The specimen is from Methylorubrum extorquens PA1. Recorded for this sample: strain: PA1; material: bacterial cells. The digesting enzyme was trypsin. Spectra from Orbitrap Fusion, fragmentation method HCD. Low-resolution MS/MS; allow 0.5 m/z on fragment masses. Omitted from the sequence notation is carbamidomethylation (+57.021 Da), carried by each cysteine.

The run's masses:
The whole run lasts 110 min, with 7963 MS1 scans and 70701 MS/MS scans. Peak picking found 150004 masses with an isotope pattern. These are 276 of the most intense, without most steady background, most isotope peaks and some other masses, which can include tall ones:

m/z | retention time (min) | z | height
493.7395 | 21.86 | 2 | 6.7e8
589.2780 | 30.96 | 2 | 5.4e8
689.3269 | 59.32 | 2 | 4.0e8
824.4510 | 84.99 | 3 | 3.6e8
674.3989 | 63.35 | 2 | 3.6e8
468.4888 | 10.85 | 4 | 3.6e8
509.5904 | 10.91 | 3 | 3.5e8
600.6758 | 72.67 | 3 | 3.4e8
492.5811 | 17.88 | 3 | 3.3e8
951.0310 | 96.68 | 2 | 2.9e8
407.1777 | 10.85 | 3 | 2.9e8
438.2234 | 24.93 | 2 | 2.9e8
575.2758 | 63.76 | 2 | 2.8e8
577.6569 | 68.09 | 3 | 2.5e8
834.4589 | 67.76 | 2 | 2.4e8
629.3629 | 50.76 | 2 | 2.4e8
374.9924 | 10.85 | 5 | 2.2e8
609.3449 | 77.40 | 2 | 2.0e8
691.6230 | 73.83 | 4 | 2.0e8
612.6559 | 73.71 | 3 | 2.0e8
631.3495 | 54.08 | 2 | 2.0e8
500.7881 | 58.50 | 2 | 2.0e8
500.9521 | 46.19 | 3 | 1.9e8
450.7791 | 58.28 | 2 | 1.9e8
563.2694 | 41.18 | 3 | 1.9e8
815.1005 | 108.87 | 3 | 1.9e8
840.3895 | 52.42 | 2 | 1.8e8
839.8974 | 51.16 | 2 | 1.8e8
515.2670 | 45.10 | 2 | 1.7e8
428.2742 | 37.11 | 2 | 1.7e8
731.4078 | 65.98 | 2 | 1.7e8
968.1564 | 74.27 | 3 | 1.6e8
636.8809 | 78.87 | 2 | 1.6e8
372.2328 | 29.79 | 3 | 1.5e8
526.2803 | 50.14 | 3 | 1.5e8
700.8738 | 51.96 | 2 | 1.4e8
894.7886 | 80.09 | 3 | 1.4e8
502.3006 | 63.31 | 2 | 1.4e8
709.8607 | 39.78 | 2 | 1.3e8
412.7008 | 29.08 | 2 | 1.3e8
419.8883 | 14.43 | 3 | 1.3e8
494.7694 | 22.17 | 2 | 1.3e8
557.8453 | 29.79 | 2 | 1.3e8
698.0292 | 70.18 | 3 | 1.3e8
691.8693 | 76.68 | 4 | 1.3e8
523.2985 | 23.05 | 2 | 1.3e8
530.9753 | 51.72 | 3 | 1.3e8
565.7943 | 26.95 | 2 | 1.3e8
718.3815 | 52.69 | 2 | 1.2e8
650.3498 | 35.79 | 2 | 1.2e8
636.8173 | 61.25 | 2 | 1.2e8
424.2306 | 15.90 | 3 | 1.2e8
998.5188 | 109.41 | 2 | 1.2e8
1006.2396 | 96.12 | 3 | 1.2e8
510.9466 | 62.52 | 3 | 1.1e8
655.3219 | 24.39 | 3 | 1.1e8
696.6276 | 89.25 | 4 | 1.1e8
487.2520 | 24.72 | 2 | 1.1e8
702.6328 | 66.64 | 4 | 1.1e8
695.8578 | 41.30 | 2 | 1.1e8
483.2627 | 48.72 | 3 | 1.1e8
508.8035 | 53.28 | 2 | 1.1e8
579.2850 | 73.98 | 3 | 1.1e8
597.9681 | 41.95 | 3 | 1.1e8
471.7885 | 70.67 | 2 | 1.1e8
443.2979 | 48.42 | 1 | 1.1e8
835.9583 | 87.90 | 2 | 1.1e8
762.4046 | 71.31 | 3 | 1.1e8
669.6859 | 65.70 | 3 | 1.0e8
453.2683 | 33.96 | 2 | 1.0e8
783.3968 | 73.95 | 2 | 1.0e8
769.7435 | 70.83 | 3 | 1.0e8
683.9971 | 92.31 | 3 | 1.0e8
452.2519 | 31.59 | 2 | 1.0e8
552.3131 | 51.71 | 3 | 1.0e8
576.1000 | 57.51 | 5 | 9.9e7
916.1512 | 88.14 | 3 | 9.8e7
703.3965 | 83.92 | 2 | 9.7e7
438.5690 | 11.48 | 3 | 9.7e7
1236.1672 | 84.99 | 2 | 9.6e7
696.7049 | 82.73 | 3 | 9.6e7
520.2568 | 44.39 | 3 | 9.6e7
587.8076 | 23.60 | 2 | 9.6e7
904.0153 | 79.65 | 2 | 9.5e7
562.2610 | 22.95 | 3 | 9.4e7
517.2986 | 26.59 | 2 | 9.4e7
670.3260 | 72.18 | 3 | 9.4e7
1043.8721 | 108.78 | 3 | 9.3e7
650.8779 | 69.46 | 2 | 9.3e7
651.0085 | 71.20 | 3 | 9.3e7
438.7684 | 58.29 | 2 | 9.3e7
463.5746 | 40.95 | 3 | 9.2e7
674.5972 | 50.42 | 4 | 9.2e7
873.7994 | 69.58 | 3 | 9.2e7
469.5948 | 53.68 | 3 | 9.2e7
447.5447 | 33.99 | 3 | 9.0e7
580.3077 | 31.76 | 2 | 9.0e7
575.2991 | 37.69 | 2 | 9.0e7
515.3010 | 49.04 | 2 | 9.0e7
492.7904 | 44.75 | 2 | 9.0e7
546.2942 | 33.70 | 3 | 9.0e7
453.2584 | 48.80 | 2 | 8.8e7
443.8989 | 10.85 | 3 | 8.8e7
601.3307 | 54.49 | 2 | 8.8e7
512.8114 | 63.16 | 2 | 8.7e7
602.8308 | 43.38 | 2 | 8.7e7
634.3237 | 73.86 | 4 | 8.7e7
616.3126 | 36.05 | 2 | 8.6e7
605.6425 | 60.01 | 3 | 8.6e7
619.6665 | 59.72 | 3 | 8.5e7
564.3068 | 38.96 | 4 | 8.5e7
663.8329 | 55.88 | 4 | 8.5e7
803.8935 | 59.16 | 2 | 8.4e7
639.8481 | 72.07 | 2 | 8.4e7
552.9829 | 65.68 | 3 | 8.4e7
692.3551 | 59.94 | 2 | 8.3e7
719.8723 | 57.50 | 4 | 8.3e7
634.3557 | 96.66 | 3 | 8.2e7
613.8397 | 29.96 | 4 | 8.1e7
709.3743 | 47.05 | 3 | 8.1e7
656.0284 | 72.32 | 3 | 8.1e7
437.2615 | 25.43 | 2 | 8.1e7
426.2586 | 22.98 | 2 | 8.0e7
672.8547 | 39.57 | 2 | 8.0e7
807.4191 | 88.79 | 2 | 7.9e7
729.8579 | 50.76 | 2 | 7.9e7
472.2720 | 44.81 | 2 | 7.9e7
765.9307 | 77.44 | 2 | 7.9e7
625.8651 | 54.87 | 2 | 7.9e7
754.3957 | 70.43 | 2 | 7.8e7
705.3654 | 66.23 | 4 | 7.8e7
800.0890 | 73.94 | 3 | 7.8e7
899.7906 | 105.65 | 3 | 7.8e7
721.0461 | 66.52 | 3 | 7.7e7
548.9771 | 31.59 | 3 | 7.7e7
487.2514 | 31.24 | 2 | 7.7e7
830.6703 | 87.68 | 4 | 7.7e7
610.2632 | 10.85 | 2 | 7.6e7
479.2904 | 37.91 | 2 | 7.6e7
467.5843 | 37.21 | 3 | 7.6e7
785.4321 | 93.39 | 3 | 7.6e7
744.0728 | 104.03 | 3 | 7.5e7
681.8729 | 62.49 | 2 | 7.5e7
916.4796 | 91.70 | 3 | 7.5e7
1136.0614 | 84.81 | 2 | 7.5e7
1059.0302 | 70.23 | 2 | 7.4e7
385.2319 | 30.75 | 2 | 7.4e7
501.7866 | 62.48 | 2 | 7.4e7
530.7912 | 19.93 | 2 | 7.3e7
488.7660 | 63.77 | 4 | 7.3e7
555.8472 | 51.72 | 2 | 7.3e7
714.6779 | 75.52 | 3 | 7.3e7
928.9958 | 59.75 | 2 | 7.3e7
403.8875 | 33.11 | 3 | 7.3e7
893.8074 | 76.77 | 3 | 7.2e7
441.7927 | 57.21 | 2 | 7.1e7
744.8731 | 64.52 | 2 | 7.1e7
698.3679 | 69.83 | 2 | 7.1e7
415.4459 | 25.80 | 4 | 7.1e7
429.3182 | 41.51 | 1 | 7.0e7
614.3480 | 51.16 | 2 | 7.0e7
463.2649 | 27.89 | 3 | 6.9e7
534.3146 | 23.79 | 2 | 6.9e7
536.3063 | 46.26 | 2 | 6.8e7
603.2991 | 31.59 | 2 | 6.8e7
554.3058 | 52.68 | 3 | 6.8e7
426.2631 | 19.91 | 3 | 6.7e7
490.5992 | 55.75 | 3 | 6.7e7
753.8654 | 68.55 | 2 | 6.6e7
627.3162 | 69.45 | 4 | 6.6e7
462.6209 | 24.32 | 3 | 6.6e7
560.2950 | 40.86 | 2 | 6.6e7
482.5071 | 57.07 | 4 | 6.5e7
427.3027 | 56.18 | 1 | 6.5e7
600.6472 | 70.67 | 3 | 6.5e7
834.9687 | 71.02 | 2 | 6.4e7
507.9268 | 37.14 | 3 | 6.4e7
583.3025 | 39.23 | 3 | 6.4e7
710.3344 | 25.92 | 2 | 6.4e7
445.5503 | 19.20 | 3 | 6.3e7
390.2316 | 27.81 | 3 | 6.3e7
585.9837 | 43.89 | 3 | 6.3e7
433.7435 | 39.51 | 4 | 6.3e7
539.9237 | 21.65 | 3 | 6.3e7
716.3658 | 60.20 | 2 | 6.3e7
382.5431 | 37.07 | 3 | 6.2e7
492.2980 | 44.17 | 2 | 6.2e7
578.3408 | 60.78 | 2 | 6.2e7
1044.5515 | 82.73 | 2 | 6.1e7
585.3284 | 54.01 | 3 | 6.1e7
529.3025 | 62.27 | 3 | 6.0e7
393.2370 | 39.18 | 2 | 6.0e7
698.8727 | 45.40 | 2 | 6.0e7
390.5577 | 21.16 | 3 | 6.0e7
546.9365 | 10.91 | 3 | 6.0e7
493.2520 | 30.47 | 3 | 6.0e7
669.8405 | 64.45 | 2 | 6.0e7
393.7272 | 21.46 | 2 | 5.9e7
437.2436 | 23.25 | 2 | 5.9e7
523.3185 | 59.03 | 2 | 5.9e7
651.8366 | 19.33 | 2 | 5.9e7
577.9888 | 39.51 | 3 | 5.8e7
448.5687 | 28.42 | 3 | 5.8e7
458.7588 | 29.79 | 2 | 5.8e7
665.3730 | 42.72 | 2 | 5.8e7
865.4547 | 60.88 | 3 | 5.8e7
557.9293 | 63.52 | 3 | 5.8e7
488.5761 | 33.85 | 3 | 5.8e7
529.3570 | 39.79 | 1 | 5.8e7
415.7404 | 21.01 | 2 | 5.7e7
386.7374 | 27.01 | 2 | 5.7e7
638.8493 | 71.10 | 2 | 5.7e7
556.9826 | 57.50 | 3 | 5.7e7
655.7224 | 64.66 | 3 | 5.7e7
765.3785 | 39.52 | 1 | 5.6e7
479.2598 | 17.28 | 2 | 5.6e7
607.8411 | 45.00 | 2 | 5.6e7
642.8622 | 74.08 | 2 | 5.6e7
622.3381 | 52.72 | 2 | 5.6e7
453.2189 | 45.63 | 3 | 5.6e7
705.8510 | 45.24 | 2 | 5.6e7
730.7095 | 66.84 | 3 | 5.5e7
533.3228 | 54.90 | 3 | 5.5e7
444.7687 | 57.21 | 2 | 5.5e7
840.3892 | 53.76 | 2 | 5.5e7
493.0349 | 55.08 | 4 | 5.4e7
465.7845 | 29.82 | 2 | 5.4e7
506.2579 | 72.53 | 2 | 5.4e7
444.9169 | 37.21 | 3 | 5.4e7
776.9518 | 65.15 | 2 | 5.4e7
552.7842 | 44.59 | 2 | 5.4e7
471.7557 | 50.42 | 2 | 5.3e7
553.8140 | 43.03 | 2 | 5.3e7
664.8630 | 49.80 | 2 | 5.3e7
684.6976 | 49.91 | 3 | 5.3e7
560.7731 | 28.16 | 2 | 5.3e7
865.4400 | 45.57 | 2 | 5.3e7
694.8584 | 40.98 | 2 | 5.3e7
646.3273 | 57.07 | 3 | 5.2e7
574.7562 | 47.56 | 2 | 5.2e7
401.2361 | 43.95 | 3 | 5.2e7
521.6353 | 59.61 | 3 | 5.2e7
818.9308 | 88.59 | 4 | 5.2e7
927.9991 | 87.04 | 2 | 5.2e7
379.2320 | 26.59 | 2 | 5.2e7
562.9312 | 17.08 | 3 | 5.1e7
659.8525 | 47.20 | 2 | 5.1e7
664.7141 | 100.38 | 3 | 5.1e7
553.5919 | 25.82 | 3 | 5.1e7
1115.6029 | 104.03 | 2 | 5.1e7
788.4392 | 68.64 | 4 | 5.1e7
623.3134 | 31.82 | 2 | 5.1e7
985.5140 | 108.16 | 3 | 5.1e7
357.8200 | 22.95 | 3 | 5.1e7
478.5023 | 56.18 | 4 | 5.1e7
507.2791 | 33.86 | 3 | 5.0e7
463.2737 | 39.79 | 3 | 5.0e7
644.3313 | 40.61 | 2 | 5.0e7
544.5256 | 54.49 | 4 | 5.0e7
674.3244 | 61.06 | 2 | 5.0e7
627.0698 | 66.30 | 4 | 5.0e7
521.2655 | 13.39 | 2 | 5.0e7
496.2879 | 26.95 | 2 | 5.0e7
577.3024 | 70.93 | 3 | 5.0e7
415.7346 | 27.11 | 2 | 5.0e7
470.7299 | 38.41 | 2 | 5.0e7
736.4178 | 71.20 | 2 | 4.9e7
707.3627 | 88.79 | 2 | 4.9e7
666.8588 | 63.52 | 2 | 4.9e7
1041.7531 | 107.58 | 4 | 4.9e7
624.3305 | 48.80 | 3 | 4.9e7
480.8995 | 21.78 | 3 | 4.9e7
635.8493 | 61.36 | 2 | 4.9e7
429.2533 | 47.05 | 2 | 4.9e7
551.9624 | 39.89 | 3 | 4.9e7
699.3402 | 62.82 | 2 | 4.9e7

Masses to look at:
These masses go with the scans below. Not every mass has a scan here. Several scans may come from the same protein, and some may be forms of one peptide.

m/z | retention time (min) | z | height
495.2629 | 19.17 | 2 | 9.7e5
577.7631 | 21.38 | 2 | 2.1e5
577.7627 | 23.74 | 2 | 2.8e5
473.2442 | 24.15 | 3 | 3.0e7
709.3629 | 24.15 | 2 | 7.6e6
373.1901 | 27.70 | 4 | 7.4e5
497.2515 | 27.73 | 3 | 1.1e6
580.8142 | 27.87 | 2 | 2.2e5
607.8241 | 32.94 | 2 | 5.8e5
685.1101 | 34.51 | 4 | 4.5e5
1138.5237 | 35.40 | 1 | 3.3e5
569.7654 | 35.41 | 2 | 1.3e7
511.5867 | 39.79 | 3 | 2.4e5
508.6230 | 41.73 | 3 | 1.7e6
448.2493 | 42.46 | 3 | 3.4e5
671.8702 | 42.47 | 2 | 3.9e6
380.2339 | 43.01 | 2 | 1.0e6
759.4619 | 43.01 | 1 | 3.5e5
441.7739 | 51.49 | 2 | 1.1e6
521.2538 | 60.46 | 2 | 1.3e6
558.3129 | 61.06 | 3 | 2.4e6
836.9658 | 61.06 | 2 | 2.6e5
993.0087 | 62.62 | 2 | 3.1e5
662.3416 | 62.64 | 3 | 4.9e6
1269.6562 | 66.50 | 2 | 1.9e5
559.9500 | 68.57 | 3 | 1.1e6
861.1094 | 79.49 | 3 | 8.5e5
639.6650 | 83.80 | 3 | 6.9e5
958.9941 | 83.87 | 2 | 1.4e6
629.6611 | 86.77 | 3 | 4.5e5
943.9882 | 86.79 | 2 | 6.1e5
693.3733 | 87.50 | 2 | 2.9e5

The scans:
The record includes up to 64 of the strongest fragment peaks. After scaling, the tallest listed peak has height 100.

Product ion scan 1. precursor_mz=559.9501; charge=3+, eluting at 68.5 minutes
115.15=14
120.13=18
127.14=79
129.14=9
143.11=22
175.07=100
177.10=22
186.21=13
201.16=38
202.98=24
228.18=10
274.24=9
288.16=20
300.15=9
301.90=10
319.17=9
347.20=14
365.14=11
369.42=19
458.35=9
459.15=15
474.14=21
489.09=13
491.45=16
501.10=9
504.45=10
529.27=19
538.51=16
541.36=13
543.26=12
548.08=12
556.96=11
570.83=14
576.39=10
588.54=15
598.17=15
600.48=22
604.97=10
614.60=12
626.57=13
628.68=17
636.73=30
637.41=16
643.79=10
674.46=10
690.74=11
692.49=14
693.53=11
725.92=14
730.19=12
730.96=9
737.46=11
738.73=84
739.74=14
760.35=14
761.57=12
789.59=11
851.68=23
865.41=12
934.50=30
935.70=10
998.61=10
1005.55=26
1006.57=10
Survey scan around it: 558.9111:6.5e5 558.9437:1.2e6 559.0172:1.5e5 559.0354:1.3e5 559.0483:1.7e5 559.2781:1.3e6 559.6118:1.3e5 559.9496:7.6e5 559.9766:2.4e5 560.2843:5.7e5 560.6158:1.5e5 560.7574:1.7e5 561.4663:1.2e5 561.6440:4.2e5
Best hit: AMGFCLFNHAAIAVR [99%]
Peaks accounted for: 175.07 -> y1+ +R | 274.24 -> y2+ +V | 458.35 -> y4+ +IA | 529.27 -> y5+ +A | 600.48 -> y6+ +A | 737.46 -> y7+ +H | 369.42 -> y7++ | 998.61 -> y9+ +FN | 636.73 -> y11++ +CL | 738.73 -> y13++ +GF | 202.98 -> b2+ +AM | 120.13 -> Imm-F

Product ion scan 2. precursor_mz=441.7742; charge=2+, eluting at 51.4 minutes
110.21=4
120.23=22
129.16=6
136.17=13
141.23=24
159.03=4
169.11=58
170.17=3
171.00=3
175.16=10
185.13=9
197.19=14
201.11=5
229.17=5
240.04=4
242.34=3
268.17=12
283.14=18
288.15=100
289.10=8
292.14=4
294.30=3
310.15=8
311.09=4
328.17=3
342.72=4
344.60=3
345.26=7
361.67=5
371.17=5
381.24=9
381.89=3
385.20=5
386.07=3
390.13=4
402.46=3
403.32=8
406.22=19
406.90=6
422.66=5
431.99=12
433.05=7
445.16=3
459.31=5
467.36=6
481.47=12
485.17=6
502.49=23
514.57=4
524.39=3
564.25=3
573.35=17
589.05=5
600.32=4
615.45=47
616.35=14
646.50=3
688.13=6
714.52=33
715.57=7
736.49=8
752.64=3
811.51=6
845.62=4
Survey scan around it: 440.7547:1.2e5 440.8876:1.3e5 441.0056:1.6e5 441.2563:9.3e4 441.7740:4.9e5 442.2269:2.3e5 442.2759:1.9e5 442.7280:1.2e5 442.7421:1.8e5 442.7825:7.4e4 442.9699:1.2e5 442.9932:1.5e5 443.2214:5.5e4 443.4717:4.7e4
Best hit: APVLVDLR [99%]
Peaks accounted for: 175.16 -> y1+ +R | 288.15 -> y2+ +L | 403.32 -> y3+ +D | 502.49 -> y4+ +V | 615.45 -> y5+ +L | 714.52 -> y6+ +V | 811.51 -> y7+ +P | 406.22 -> y7++ | 169.11 -> b2+ +AP | 268.17 -> b3+ +V | 381.24 -> b4+ +L | 385.20 -> y3-H2O+ | 141.23 -> a2+ | 616.35 -> y5+ isotope | 715.57 -> y6+ isotope

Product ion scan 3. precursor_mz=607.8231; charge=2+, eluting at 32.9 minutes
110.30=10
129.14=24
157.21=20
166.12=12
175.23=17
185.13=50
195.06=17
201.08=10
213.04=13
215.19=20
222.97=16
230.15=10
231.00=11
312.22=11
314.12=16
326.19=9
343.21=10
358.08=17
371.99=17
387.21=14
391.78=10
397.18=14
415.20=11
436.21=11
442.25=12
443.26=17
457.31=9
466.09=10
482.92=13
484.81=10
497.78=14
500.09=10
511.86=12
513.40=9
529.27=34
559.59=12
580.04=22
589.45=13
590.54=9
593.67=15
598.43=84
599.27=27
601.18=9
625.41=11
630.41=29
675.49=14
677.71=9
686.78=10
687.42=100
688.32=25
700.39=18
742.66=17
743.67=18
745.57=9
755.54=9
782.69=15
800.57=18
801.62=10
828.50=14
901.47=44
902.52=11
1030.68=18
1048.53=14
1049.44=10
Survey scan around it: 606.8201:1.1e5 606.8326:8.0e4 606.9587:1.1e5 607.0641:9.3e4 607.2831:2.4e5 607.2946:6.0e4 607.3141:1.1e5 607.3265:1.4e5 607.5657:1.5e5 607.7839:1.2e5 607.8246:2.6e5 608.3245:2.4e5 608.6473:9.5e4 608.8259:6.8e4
Best hit: LAETLGTPQER [99%]
Peaks accounted for: 175.23 -> y1+ +R | 529.27 -> y4+ +PQE | 630.41 -> y5+ +T | 687.42 -> y6+ +G | 800.57 -> y7+ +L | 901.47 -> y8+ +T | 1030.68 -> y9+ +E | 185.13 -> b2+ +LA | 314.12 -> b3+ +E | 415.20 -> b4+ +T | 397.18 -> b4-H2O+ | 387.21 -> a4+ | 157.21 -> a2+ or y1-H2O+ | 598.43 -> p-H2O++ | 688.32 -> y6+ isotope | 801.62 -> y7+ isotope | 902.52 -> y8+ isotope

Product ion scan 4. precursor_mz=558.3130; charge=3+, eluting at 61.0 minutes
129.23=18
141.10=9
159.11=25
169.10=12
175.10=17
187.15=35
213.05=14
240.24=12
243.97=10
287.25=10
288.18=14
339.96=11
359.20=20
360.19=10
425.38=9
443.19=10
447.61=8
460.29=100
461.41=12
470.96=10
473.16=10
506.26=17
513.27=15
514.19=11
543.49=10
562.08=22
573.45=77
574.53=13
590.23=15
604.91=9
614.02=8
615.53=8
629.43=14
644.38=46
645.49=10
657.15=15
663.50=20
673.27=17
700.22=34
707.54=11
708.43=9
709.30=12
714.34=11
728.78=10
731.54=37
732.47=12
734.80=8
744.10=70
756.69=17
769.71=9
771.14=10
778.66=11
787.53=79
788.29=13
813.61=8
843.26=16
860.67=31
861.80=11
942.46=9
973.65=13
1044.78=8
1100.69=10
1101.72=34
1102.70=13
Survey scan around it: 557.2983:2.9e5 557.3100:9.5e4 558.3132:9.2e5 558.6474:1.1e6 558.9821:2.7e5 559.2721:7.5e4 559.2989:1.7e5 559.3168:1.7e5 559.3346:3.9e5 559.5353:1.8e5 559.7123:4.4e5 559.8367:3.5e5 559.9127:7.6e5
Best hit: VSAADKGAIESAITALR [99%]
Peaks accounted for: 175.10 -> y1+ +R | 288.18 -> y2+ +L | 359.20 -> y3+ +A | 460.29 -> y4+ +T | 573.45 -> y5+ +I | 644.38 -> y6+ +A | 731.54 -> y7+ +S | 860.67 -> y8+ +E | 973.65 -> y9+ +I | 1044.78 -> y10+ +A | 1101.72 -> y11+ +G | 615.53 -> y12++ +K | 673.27 -> y13++ +D | 744.10 -> y15++ +AA | 787.53 -> y16++ +S | 187.15 -> b2+ +VS | 629.43 -> b7+ | 700.22 -> b8+ +A | 813.61 -> b9+ +I | 942.46 -> b10+ +E | 1100.69 -> b12+ +SA | 169.10 -> b2-H2O+ | 240.24 -> b3-H2O+ | 159.11 -> a2+ | 461.41 -> y4+ isotope | 574.53 -> y5+ isotope | 645.49 -> y6+ isotope | 732.47 -> y7+ isotope | 861.80 -> y8+ isotope | 1102.70 -> y11+ isotope

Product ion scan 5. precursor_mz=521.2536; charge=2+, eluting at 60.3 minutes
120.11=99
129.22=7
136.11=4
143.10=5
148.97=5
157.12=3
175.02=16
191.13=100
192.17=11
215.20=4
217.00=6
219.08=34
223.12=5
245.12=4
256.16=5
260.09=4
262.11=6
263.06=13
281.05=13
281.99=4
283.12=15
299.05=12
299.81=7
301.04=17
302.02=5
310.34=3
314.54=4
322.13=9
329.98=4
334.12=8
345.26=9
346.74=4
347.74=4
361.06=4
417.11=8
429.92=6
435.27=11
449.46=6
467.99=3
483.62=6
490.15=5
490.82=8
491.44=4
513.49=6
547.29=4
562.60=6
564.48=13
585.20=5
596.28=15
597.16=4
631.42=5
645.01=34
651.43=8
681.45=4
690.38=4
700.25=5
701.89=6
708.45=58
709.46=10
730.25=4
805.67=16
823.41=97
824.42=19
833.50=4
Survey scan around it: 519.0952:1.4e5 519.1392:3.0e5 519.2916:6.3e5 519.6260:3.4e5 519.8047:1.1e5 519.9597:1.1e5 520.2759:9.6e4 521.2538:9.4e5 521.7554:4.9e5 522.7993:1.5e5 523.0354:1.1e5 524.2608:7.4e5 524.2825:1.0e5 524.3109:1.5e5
Best hit: AFDGSELFR [99%]
Peaks accounted for: 175.02 -> y1+ +R | 322.13 -> y2+ +F | 435.27 -> y3+ +L | 564.48 -> y4+ +E | 283.12 -> y4++ | 651.43 -> y5+ +S | 708.45 -> y6+ +G | 823.41 -> y7+ +D | 219.08 -> b2+ +AF | 334.12 -> b3+ +D | 157.12 -> y1-H2O+ | 547.29 -> y4-NH3+ | 690.38 -> y6-H2O+ | 191.13 -> a2+ | 120.11 -> Imm-F | 709.46 -> y6+ isotope | 824.42 -> y7+ isotope

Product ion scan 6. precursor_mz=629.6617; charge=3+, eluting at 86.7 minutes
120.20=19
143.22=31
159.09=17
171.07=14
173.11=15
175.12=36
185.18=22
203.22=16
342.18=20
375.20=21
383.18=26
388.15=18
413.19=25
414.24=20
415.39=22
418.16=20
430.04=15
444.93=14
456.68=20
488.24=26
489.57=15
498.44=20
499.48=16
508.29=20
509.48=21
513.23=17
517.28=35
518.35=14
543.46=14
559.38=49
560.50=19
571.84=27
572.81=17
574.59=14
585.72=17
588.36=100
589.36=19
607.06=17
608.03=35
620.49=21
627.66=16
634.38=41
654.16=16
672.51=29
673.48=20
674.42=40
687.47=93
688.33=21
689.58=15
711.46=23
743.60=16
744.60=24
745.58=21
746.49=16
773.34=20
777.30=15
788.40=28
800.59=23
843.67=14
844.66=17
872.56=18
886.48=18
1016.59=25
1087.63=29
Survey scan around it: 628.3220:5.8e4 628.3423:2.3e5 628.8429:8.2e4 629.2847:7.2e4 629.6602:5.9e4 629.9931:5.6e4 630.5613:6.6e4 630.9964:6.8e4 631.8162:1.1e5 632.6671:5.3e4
Best hit: MPIYEPGLDALVAENVR [99%]
Peaks accounted for: 175.12 -> y1+ +R | 517.28 -> y4+ +ENV | 588.36 -> y5+ +A | 687.47 -> y6+ +V | 800.59 -> y7+ +L | 627.66 -> y12++ | 342.18 -> b3+ +MPI | 634.38 -> b5+ +YE | 788.40 -> b7+ +PG | 1016.59 -> b9+ +LD | 1087.63 -> b10+ +A | 518.35 -> y4+ isotope | 589.36 -> y5+ isotope | 688.33 -> y6+ isotope

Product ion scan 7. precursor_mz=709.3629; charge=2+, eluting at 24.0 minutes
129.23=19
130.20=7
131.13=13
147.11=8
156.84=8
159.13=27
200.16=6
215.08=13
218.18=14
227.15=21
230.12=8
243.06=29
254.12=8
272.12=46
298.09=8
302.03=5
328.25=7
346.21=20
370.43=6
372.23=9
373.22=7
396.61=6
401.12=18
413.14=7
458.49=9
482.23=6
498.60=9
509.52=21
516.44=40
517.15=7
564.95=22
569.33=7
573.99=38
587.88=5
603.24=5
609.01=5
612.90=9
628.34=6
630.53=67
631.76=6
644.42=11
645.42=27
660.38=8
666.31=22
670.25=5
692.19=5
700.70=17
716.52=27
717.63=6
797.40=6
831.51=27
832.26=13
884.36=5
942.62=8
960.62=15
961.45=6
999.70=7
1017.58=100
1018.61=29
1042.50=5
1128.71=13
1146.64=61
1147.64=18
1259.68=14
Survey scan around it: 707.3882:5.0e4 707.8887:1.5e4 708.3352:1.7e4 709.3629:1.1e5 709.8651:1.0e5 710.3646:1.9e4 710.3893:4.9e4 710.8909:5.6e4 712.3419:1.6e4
Best hit: SALEGEDAEGIKAK [99%]
Peaks accounted for: 147.11 -> y1+ +K | 218.18 -> y2+ +A | 346.21 -> y3+ +K | 516.44 -> y5+ +GI | 645.42 -> y6+ +E | 716.52 -> y7+ +A | 831.51 -> y8+ +D | 960.62 -> y9+ +E | 1017.58 -> y10+ +G | 509.52 -> y10++ | 1146.64 -> y11+ +E | 573.99 -> y11++ | 1259.68 -> y12+ +L | 630.53 -> y12++ | 159.13 -> b2+ +SA | 272.12 -> b3+ +L | 401.12 -> b4+ +E | 129.23 -> y1-H2O+ | 200.16 -> y2-H2O+ | 328.25 -> y3-H2O+ | 628.34 -> y6-NH3+ | 942.62 -> y9-H2O+ | 999.70 -> y10-H2O+ | 564.95 -> y11-H2O++ | 254.12 -> b3-H2O+ | 569.33 -> b6-H2O+ | 884.36 -> b9-H2O+ | 131.13 -> a2+ | 700.70 -> p-H2O++ | 717.63 -> y7+ isotope | 961.45 -> y9+ isotope | 1018.61 -> y10+ isotope | 1147.64 -> y11+ isotope

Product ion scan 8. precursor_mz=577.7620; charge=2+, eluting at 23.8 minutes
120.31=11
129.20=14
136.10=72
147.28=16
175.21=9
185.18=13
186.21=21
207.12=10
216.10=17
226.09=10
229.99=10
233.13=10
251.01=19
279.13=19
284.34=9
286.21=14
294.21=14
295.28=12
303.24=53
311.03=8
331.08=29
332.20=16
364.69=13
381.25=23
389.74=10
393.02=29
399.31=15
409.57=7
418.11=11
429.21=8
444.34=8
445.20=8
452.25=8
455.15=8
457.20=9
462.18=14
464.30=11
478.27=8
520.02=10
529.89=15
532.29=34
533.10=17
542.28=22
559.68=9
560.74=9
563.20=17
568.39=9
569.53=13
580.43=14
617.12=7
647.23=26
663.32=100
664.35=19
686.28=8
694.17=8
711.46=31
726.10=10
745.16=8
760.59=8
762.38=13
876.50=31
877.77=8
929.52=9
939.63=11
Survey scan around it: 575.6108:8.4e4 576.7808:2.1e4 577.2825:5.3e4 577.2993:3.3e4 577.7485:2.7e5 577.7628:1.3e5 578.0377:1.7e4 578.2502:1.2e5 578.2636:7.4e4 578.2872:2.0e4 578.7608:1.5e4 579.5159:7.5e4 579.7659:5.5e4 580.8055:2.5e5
Best hit: TNDLMQASM(+15.99)K [99%]
Peaks accounted for: 147.28 -> y1+ +K | 294.21 -> y2+ +M(+15.99) | 381.25 -> y3+ +S | 452.25 -> y4+ +A | 580.43 -> y5+ +Q | 711.46 -> y6+ +M | 939.63 -> y8+ +DL | 216.10 -> b2+ +TN | 331.08 -> b3+ +D | 444.34 -> b4+ +L | 129.20 -> y1-H2O+ | 686.28 -> b6-NH3+ | 303.24 -> a3+

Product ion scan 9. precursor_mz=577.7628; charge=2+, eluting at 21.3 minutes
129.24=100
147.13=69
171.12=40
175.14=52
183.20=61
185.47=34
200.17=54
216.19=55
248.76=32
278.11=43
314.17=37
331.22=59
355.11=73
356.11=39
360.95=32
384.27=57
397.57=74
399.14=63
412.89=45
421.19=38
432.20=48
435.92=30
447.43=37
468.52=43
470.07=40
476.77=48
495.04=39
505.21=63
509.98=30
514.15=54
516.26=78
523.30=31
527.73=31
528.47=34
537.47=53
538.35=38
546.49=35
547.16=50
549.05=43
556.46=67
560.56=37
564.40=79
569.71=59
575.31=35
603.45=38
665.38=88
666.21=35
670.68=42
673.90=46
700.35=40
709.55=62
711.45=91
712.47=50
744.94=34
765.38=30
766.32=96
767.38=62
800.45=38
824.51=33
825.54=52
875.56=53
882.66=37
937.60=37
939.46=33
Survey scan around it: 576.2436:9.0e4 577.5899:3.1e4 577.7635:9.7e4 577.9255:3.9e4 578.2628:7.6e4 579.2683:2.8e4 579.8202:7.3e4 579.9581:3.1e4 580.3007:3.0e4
The same precursor as scan 8, but 2 min earlier. A modification may sit on another residue here, which would move the fragments between the two sites. The peaks in common include scan 8's b2+, b3+, y1+, y6+ and y8+.
Best hit: TNDLM(+15.99)QASMK [99%]
Peaks accounted for: 147.13 -> y1+ +K | 278.11 -> y2+ +M | 564.40 -> y5+ +QAS | 711.45 -> y6+ +M(+15.99) | 824.51 -> y7+ +L | 412.89 -> y7++ | 939.46 -> y8+ +D | 216.19 -> b2+ +TN | 331.22 -> b3+ +D | 314.17 -> b3-NH3+ | 712.47 -> y6+ isotope

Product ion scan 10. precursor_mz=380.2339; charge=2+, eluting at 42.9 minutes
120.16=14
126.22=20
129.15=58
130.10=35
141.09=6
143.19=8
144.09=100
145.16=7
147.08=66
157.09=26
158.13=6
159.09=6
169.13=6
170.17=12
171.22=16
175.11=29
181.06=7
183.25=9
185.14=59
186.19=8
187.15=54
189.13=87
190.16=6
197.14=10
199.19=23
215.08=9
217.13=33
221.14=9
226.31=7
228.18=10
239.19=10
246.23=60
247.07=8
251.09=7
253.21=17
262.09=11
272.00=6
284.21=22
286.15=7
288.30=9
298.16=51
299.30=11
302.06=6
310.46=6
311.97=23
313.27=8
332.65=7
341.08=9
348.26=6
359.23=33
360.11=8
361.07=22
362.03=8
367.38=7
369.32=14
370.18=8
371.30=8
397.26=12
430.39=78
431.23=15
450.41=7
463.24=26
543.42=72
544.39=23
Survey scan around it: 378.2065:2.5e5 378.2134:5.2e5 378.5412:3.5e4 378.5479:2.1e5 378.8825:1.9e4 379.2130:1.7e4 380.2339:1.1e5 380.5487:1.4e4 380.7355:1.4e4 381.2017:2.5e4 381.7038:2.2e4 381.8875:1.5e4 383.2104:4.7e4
Best hit: DTLALVK [90%]
Peaks accounted for: 147.08 -> y1+ +K | 246.23 -> y2+ +V | 359.23 -> y3+ +L | 430.39 -> y4+ +A | 543.42 -> y5+ +L | 217.13 -> b2+ +DT | 129.15 -> y1-H2O+ | 228.18 -> y2-H2O+ | 199.19 -> b2-H2O+ | 189.13 -> a2+ | 371.30 -> p-H2O++ | 360.11 -> y3+ isotope | 431.23 -> y4+ isotope | 544.39 -> y5+ isotope

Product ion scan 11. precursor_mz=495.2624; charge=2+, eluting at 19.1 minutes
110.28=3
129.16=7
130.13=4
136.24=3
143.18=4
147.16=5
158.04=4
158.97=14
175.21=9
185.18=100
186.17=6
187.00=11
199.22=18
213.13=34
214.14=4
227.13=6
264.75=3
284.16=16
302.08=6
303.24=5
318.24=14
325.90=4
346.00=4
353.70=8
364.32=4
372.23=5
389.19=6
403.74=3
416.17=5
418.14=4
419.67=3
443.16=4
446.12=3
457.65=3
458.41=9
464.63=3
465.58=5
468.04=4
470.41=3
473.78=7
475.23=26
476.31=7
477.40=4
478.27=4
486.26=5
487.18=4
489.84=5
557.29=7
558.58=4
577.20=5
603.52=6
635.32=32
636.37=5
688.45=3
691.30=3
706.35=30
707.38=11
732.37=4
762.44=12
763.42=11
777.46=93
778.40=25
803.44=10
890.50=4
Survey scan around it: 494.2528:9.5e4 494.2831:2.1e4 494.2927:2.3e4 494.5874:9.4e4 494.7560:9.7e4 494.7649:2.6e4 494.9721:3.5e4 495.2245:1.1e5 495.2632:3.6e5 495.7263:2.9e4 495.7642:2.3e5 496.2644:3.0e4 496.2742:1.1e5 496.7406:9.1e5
Best hit: VIAACGGSVR [99%]
Peaks accounted for: 175.21 -> y1+ +R | 475.23 -> y5+ | 635.32 -> y6+ +C | 318.24 -> y6++ | 706.35 -> y7+ +A | 353.70 -> y7++ | 777.46 -> y8+ +A | 389.19 -> y8++ | 890.50 -> y9+ +I | 213.13 -> b2+ +VI | 284.16 -> b3+ +A | 185.18 -> a2+ | 476.31 -> y5+ isotope | 636.37 -> y6+ isotope | 707.38 -> y7+ isotope | 778.40 -> y8+ isotope

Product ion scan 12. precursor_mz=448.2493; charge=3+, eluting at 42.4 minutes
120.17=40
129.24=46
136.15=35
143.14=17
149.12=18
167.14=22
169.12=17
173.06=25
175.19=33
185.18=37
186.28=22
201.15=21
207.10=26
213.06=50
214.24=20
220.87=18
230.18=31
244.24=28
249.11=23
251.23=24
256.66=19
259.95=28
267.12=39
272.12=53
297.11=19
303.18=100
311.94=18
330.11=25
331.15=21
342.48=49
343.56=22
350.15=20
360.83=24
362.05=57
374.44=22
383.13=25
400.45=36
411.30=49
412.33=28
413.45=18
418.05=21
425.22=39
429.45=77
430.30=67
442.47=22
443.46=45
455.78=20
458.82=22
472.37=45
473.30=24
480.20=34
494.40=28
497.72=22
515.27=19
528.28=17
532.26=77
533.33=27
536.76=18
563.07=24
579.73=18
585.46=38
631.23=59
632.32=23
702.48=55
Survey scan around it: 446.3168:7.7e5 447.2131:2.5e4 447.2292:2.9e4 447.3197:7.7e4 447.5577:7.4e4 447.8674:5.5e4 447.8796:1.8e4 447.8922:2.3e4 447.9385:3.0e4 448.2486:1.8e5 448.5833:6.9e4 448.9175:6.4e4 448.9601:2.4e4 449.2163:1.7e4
Best hit: IVETVVAVNDQR [99%]
Peaks accounted for: 175.19 -> y1+ +R | 303.18 -> y2+ +Q | 418.05 -> y3+ +D | 532.26 -> y4+ +N | 631.23 -> y5+ +V | 702.48 -> y6+ +A | 213.06 -> b2+ +IV | 443.46 -> b4+ +ET | 515.27 -> y4-NH3+ | 185.18 -> a2+ | 533.33 -> y4+ isotope | 632.32 -> y5+ isotope

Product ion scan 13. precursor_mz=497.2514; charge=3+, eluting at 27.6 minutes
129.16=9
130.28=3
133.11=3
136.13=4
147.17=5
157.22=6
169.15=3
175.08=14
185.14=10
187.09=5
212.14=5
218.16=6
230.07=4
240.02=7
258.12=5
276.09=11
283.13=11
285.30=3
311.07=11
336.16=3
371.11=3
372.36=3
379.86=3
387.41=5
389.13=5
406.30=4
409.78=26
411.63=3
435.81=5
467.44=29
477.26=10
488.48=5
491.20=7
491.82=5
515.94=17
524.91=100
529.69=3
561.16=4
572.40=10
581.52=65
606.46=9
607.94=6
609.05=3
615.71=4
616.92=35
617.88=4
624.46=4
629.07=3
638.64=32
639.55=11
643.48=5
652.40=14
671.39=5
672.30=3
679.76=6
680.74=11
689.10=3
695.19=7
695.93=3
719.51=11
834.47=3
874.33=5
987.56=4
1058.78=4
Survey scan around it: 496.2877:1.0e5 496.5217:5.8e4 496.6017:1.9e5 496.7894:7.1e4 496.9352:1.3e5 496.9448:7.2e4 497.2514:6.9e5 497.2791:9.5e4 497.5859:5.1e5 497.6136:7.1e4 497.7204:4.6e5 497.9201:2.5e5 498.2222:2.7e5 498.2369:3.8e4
Best hit: EGAAIDDFKRPDR [99%]
Peaks accounted for: 175.08 -> y1+ +R | 671.39 -> y5+ | 409.78 -> y6++ +F | 467.44 -> y7++ +D | 524.91 -> y8++ +D | 581.52 -> y9++ +I | 616.92 -> y10++ +A | 652.40 -> y11++ +A | 680.74 -> y12++ +G | 187.09 -> b2+ +EG | 258.12 -> b3+ +A | 515.94 -> y8-H2O++ | 572.40 -> y9-H2O++ | 169.15 -> b2-H2O+ | 240.02 -> b3-H2O+ | 311.07 -> b4-H2O+ | 230.07 -> a3+

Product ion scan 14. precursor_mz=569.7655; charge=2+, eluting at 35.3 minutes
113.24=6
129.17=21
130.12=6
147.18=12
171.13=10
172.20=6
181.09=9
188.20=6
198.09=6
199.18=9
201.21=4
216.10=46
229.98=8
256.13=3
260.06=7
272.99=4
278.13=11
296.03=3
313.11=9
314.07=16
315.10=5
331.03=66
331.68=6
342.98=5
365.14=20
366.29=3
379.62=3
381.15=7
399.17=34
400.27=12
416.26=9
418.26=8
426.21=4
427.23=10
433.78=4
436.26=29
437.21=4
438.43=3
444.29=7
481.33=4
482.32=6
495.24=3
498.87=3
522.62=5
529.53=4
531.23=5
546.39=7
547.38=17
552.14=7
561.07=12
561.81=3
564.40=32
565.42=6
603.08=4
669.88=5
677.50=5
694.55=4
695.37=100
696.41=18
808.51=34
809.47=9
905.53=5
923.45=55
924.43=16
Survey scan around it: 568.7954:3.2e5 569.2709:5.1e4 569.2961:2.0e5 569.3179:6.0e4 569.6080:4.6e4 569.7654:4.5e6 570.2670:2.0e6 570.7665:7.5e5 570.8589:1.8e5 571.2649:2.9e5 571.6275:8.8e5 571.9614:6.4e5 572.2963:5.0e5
Against scan 8, this peptide measures about 15.99 Da lighter. Shared peaks include scan 8's b2+, b3+, b4+ and y1+. Shifted by that mass: scan 8's y2+ to 278.13, y3+ to 365.14, y4+ to 436.26, y5+ to 564.40, y6+ to 695.37.
Best hit: TNDLMQASMK [99%]
Peaks accounted for: 147.18 -> y1+ +K | 278.13 -> y2+ +M | 365.14 -> y3+ +S | 436.26 -> y4+ +A | 564.40 -> y5+ +Q | 695.37 -> y6+ +M | 808.51 -> y7+ +L | 923.45 -> y8+ +D | 216.10 -> b2+ +TN | 331.03 -> b3+ +D | 444.29 -> b4+ +L | 129.17 -> y1-H2O+ | 418.26 -> y4-H2O+ | 546.39 -> y5-H2O+ | 905.53 -> y8-H2O+ | 198.09 -> b2-H2O+ | 199.18 -> b2-NH3+ | 313.11 -> b3-H2O+ | 314.07 -> b3-NH3+ | 426.21 -> b4-H2O+ | 427.23 -> b4-NH3+ | 188.20 -> a2+ | 416.26 -> a4+ | 561.07 -> p-H2O++ | 366.29 -> y3+ isotope | 437.21 -> y4+ isotope | 565.42 -> y5+ isotope | 696.41 -> y6+ isotope | 809.47 -> y7+ isotope | 924.43 -> y8+ isotope

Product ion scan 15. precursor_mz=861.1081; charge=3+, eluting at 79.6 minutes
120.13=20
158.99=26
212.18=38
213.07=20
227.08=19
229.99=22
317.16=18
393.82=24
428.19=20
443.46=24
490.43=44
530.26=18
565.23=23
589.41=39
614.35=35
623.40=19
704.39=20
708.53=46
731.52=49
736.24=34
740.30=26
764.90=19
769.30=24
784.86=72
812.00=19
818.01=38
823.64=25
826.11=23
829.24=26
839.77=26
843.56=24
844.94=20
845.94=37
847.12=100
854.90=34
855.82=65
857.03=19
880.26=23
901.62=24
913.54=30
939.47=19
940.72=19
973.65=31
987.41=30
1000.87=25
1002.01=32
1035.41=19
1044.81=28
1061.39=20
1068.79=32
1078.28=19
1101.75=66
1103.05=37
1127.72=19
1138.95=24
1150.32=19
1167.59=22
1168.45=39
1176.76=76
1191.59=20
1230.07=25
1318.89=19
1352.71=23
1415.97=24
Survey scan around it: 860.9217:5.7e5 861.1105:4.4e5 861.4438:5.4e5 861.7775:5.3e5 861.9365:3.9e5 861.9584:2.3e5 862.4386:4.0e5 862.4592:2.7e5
Best hit: (+43.01)-SVSEYGDKVSAADKGAIESAITALR [35%]
Peaks accounted for: 731.52 -> y7+ | 973.65 -> y9+ +IE | 1044.81 -> y10+ +A | 1101.75 -> y11+ +G | 1415.97 -> y14+ +ADK | 708.53 -> y14++ | 987.41 -> y20++ | 1068.79 -> y21++ +Y | 1176.76 -> y23++ +SE | 784.86 -> y23+++ | 818.01 -> y24+++ +V | 317.16 -> b3+ +(+43.01)-SVS | 1352.71 -> b13+ | 769.30 -> b15++ +KG | 843.56 -> y8-NH3+ | 212.18 -> b2-H2O+ | 428.19 -> b4-H2O+

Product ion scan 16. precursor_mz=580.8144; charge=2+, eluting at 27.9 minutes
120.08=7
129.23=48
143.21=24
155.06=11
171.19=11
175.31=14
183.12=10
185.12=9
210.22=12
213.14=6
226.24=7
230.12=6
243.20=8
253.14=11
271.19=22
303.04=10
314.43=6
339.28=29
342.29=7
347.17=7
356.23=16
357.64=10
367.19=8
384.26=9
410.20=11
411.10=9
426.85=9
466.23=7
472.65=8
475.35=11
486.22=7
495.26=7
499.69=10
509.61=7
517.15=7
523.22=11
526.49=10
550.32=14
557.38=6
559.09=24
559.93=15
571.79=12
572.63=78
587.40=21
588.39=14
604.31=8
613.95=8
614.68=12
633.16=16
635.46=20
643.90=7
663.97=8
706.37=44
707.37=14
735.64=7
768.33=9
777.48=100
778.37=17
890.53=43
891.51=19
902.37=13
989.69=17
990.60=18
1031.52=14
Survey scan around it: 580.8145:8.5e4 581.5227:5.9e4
Against scan 11, the neutral mass is about 171.10 Da heavier. Shared peaks include that scan's y1+, y5+, y6+, y7+, y8+ and y9+. Shifted by that mass: scan 11's b2+ to 384.26 (b3+ here).
Best hit: (+43.01)-KVIAACGGSVR [70%]; K(+43.01)VIAACGGSVR [15%]
The site of the modification is ambiguous.
Fragments explained for the leading candidate: 175.31 -> y1+ +R | 475.35 -> y5+ | 635.46 -> y6+ +C | 706.37 -> y7+ +A | 777.48 -> y8+ +A | 890.53 -> y9+ +I | 989.69 -> y10+ +V | 495.26 -> y10++ | 271.19 -> b2+ +(+43.01)-KV | 384.26 -> b3+ +I | 526.49 -> b5+ +AA | 253.14 -> b2-H2O+ | 367.19 -> b3-NH3+ | 243.20 -> a2+ | 356.23 -> a3+ | 571.79 -> p-H2O++ | 707.37 -> y7+ isotope | 778.37 -> y8+ isotope | 891.51 -> y9+ isotope

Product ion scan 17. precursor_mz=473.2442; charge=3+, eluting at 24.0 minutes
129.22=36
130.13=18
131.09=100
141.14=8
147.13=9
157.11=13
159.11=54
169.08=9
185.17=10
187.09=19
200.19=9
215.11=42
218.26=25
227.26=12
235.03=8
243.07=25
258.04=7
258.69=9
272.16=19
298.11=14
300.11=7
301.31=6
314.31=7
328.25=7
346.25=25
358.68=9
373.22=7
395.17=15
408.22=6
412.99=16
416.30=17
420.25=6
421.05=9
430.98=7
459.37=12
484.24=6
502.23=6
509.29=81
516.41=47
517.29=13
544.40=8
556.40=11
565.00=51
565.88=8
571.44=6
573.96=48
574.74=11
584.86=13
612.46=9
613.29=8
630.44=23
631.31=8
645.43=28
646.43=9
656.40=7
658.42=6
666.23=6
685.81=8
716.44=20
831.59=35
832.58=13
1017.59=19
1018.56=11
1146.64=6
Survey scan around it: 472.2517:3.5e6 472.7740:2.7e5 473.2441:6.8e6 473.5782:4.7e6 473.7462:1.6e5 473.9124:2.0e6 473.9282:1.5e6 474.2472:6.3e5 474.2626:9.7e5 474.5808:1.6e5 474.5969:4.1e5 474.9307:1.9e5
Same neutral mass as scan 7, at another charge and at about the same time. Recurring here: that scan's y6+, y7+, y8+, y10+, y10++, y11+, y11++ and y12++.
Best hit: SALEGEDAEGIKAK [99%]
Peaks accounted for: 147.13 -> y1+ +K | 218.26 -> y2+ +A | 346.25 -> y3+ +K | 459.37 -> y4+ +I | 516.41 -> y5+ +G | 258.69 -> y5++ | 645.43 -> y6+ +E | 716.44 -> y7+ +A | 358.68 -> y7++ | 831.59 -> y8+ +D | 416.30 -> y8++ | 1017.59 -> y10+ +GE | 509.29 -> y10++ | 1146.64 -> y11+ +E | 573.96 -> y11++ | 630.44 -> y12++ +L | 159.11 -> b2+ +SA | 272.16 -> b3+ +L | 129.22 -> y1-H2O+ | 200.19 -> y2-H2O+ | 328.25 -> y3-H2O+ | 565.00 -> y11-H2O++ | 141.14 -> b2-H2O+ | 131.09 -> a2+ | 373.22 -> a4+ | 517.29 -> y5+ isotope | 646.43 -> y6+ isotope | 832.58 -> y8+ isotope | 1018.56 -> y10+ isotope

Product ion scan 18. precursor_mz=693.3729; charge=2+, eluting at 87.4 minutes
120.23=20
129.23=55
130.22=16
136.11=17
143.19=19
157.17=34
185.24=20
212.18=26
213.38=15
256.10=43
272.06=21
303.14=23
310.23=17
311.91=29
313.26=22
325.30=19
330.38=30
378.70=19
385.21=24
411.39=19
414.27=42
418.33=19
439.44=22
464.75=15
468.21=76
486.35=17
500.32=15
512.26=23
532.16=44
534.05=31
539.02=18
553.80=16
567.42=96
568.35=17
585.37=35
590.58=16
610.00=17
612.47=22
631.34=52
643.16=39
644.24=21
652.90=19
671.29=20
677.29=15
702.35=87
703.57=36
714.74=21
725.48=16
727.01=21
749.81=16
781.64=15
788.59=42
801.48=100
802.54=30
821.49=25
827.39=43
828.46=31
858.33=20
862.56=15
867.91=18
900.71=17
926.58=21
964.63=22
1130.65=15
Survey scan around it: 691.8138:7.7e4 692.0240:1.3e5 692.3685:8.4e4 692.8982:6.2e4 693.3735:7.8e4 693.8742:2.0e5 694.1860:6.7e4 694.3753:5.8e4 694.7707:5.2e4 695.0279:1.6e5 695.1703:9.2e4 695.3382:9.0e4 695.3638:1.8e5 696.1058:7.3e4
Compared with scan 12, this peptide measures about 43.01 Da heavier. The peaks in common include that scan's y2+, y3+, y4+, y5+ and y6+. Moved by the same mass: scan 12's b2+ to 256.10, b4+ to 486.35.
Best hit: (+43.01)-IVETVVAVNDQR [85%]
Peaks accounted for: 303.14 -> y2+ +QR | 418.33 -> y3+ +D | 532.16 -> y4+ +N | 631.34 -> y5+ +V | 702.35 -> y6+ +A | 801.48 -> y7+ +V | 1130.65 -> y10+ +ETV | 157.17 -> b1+ +(+43.01)-I | 256.10 -> b2+ +V | 385.21 -> b3+ +E | 486.35 -> b4+ +T | 585.37 -> b5+ +V | 468.21 -> b4-H2O+ | 129.23 -> a1+ | 802.54 -> y7+ isotope

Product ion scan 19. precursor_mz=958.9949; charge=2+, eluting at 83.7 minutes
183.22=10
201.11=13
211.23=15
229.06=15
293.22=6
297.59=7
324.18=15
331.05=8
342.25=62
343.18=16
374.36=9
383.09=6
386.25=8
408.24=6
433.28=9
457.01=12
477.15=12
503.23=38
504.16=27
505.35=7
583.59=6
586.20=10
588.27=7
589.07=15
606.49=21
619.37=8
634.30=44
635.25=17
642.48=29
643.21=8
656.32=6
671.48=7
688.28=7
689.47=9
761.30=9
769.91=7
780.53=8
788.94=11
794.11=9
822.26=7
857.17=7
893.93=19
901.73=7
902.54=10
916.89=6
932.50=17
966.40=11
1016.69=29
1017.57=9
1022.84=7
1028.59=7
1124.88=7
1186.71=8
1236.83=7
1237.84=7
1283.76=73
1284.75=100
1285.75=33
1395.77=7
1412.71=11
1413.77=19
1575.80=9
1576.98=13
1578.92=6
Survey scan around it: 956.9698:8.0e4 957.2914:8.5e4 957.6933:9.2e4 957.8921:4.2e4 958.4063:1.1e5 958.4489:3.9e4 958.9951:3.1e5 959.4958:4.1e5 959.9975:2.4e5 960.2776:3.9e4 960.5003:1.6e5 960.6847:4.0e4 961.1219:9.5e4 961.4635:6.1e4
Best hit: MPIYEPGLDTLVAENVR [99%]
Peaks accounted for: 588.27 -> y5+ | 1016.69 -> y9+ | 1186.71 -> y11+ +GL | 1283.76 -> y12+ +P | 642.48 -> y12++ | 1412.71 -> y13+ +E | 1575.80 -> y14+ +Y | 893.93 -> y16++ +PI | 229.06 -> b2+ +MP | 342.25 -> b3+ +I | 634.30 -> b5+ +YE | 1395.77 -> y13-NH3+ | 211.23 -> b2-H2O+ | 324.18 -> b3-H2O+ | 201.11 -> a2+ | 477.15 -> a4+ | 606.49 -> a5+ | 635.25 -> b5+ isotope | 1017.57 -> y9+ isotope

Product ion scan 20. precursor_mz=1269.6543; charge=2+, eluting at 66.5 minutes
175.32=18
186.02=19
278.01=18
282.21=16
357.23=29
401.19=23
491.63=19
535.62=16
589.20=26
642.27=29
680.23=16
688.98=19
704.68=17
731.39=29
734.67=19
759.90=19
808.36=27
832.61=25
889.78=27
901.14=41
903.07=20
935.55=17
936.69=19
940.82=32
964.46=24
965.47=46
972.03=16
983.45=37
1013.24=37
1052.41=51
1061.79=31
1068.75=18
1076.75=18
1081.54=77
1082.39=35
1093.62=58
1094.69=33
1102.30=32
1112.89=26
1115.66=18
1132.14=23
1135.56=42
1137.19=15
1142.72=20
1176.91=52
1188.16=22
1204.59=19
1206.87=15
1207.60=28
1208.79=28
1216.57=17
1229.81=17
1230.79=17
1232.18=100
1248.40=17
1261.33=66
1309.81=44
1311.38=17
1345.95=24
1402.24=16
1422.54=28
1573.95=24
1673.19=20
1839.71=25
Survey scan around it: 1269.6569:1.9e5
Compared with scan 4, this peptide measures about 865.38 Da heavier. The peaks in common include scan 4's y1+ and y7+. Shifted by that mass, divided by the ion's charge: scan 4's b2+ to 1052.41 (b10+ here), y15++ to 1176.91 (y23++ here).
Best hit: SVSEYGDKVSAADKGAIESAITALR [90%]
Peaks accounted for: 175.32 -> y1+ +R | 731.39 -> y7+ | 1229.81 -> y12+ | 1573.95 -> y16+ | 901.14 -> y18++ +KV | 1068.75 -> y21++ +YGD | 1176.91 -> y23++ +SE | 965.47 -> b9+ | 1052.41 -> b10+ +S | 1309.81 -> b13+ +AAD | 983.45 -> b20++

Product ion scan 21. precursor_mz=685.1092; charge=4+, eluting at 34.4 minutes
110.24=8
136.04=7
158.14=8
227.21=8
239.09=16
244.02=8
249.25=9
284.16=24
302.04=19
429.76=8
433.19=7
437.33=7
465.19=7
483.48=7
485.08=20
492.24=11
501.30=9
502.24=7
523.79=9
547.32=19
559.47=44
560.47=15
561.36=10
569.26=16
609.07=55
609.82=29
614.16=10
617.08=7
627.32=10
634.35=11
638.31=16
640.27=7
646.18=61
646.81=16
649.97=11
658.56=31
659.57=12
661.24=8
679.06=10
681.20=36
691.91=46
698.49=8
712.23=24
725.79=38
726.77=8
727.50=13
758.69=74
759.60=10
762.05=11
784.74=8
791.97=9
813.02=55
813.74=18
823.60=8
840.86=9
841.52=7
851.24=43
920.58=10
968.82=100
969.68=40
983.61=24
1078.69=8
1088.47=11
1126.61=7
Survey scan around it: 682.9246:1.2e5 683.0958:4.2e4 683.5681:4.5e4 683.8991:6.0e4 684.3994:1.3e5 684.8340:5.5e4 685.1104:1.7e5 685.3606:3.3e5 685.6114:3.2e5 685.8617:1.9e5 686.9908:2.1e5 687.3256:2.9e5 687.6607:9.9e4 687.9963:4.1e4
Best hit: STLYVTHPSAVEHVVPTGHPERPAR [90%]
Peaks accounted for: 559.47 -> y10++ | 609.07 -> y11++ +V | 658.56 -> y12++ +V | 840.86 -> y15++ +VEH | 968.82 -> y18++ +PSA | 646.18 -> y18+++ | 691.91 -> y19+++ +H | 758.69 -> y21+++ +VT | 813.02 -> y22+++ +Y | 302.04 -> b3+ +STL | 465.19 -> b4+ +Y | 712.23 -> b13++ | 158.14 -> y1-NH3+ | 1078.69 -> y20-H2O++ | 284.16 -> b3-H2O+ | 634.35 -> b12-H2O++ | 437.33 -> a4+ | 725.79 -> y20+++ or y6+ | 110.24 -> Imm-H | 136.04 -> Imm-Y

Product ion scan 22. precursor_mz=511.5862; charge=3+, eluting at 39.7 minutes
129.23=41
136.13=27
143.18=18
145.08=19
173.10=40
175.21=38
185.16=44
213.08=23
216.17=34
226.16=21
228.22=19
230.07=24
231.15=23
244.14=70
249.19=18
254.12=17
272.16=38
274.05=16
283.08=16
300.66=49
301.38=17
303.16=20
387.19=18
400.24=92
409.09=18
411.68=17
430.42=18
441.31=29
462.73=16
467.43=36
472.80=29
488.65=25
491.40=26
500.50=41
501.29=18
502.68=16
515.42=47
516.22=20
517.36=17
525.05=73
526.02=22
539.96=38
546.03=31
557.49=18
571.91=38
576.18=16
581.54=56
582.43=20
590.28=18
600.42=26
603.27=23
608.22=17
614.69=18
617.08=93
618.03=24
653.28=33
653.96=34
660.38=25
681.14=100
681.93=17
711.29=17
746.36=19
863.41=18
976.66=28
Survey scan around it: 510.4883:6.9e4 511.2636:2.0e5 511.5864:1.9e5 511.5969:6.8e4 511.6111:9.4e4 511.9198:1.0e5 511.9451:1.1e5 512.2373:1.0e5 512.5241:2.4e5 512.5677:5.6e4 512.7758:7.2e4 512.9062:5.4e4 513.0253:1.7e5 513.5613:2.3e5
Compared with scan 13, this peptide measures about 43.00 Da heavier. Recurring here: scan 13's y1+, y7++, y8++, y9++, y10++ and y12++. Shifted by that mass: scan 13's b2+ to 230.07.
Best hit: (+43.01)-EGAAIDDFKRPDR [85%]
Peaks accounted for: 175.21 -> y1+ +R | 387.19 -> y3+ +PD | 467.43 -> y7++ | 525.05 -> y8++ +D | 581.54 -> y9++ +I | 617.08 -> y10++ +A | 681.14 -> y12++ +GA | 173.10 -> b1+ +(+43.01)-E | 230.07 -> b2+ +G | 600.42 -> b6+ | 300.66 -> b6++ | 283.08 -> b3-H2O+ | 145.08 -> a1+ | 272.16 -> y4++ or y2-H2O+

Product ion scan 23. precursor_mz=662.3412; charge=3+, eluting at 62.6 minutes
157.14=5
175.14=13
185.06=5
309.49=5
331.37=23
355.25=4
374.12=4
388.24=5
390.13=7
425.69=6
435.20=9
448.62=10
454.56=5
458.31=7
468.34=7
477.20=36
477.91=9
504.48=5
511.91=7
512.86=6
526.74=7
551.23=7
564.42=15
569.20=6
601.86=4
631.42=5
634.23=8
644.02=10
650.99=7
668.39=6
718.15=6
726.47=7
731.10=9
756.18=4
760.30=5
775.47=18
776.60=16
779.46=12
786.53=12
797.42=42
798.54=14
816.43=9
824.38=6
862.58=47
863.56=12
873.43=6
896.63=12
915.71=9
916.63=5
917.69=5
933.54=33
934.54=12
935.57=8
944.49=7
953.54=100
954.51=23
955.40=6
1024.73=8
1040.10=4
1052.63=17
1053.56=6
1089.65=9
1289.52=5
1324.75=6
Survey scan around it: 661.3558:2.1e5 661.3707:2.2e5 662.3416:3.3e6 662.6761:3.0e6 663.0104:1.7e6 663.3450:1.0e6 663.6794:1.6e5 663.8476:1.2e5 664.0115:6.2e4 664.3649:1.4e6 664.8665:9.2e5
Best hit: EARPDIDVGVASNPEFLR [99%]
Peaks accounted for: 175.14 -> y1+ +R | 435.20 -> y3+ +FL | 564.42 -> y4+ +E | 331.37 -> y5++ +P | 775.47 -> y6+ +N | 388.24 -> y6++ | 862.58 -> y7+ +S | 933.54 -> y8+ +A | 1089.65 -> y10+ +GV | 569.20 -> b5+ | 797.42 -> b7+ +ID | 896.63 -> b8+ +V | 953.54 -> b9+ +G | 477.20 -> b9++ | 1052.63 -> b10+ +V | 1324.75 -> b13+ +ASN | 157.14 -> y1-H2O+ | 551.23 -> b5-H2O+ | 779.46 -> b7-H2O+ | 468.34 -> b9-H2O++ | 798.54 -> b7+ isotope | 863.56 -> y7+ isotope | 934.54 -> y8+ isotope | 954.51 -> b9+ isotope | 1053.56 -> b10+ isotope

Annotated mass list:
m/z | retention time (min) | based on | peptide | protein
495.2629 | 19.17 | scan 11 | VIAACGGSVR | UDP-glucose 6-dehydrogenase (A0A1S1P0E5)
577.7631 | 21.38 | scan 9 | TNDLM(+15.99)QASMK | dnaK
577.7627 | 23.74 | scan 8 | TNDLMQASM(+15.99)K | dnaK
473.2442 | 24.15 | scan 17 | SALEGEDAEGIKAK | dnaK
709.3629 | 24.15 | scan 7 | SALEGEDAEGIKAK | dnaK
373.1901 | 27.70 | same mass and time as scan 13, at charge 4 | EGAAIDDFKRPDR | UDP-glucose 6-dehydrogenase (A0A1S1P0E5)
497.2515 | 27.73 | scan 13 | EGAAIDDFKRPDR | UDP-glucose 6-dehydrogenase (A0A1S1P0E5)
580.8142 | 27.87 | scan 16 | (+43.01)-KVIAACGGSVR (uncertain) | UDP-glucose 6-dehydrogenase (A0A1S1P0E5), if the peptide is right
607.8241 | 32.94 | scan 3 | LAETLGTPQER | histidine kinase (A0A2N9AKS2)
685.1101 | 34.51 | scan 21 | STLYVTHPSAVEHVVPTGHPERPAR | Histone deacetylase family protein (A0AAX3WQU1)
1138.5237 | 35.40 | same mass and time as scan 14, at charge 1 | TNDLMQASMK | dnaK
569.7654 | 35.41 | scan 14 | TNDLMQASMK | dnaK
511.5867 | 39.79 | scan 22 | (+43.01)-EGAAIDDFKRPDR | UDP-glucose 6-dehydrogenase (A0A1S1P0E5)
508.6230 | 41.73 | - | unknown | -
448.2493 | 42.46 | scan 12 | IVETVVAVNDQR | UDP-glucose 6-dehydrogenase (A0A1S1P0E5)
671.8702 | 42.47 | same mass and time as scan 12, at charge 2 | IVETVVAVNDQR | UDP-glucose 6-dehydrogenase (A0A1S1P0E5)
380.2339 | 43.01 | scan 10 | DTLALVK | UDP-glucose 6-dehydrogenase (A0A1S1P0E5)
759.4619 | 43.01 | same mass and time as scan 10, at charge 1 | DTLALVK | UDP-glucose 6-dehydrogenase (A0A1S1P0E5)
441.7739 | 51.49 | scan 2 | APVLVDLR | UDP-glucose 6-dehydrogenase (A0A1S1P0E5)
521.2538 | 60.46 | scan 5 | AFDGSELFR | Histone deacetylase family protein (A0AAX3WQU1)
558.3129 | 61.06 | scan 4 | VSAADKGAIESAITALR | dnaK
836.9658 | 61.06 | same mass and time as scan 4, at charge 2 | VSAADKGAIESAITALR | dnaK
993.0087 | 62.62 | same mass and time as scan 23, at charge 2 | EARPDIDVGVASNPEFLR | UDP-glucose 6-dehydrogenase (A0A1S1P0E5)
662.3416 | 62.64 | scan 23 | EARPDIDVGVASNPEFLR | UDP-glucose 6-dehydrogenase (A0A1S1P0E5)
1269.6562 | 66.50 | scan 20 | SVSEYGDKVSAADKGAIESAITALR | dnaK
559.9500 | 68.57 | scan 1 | AMGFCLFNHAAIAVR | Histone deacetylase family protein (A0AAX3WQU1)
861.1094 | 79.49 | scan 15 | (+43.01)-SVSEYGDKVSAADKGAIESAITALR (only a guess) | dnaK, if the peptide is right
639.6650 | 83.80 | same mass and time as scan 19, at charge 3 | MPIYEPGLDTLVAENVR | a variant or close relative of UDP-glucose 6-dehydrogenase (A0A1S1P0E5)
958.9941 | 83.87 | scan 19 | MPIYEPGLDTLVAENVR | a variant or close relative of UDP-glucose 6-dehydrogenase (A0A1S1P0E5)
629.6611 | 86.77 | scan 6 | MPIYEPGLDALVAENVR | UDP-glucose 6-dehydrogenase (A0A1S1P0E5)
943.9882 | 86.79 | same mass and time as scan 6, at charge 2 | MPIYEPGLDALVAENVR | UDP-glucose 6-dehydrogenase (A0A1S1P0E5)
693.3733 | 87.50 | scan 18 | (+43.01)-IVETVVAVNDQR | UDP-glucose 6-dehydrogenase (A0A1S1P0E5)

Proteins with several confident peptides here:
- Scans 1, 5 and 21: 3 peptides of Histone deacetylase family protein (KEC54_16650, A0AAX3WQU1, Methylorubrum extorquens). These scans cover residues 2-26, 131-145 and 212-220 of its 309 residues.
- Scans 2, 6, 10, 11, 12, 13, 18, 19, 22 and 23: 8 peptides of UDP-glucose 6-dehydrogenase (BK022_24125, A0A1S1P0E5, Methylorubrum extorquens) or of its close relatives. Scan 16 may belong here too.
- Scans 4, 7, 8, 9, 14, 17 and 20: 4 peptides of Chaperone protein DnaK (dnaK, A9W6R7, Methylorubrum extorquens). These scans cover residues 544-592 of its 639 residues. Scan 15 may belong here too.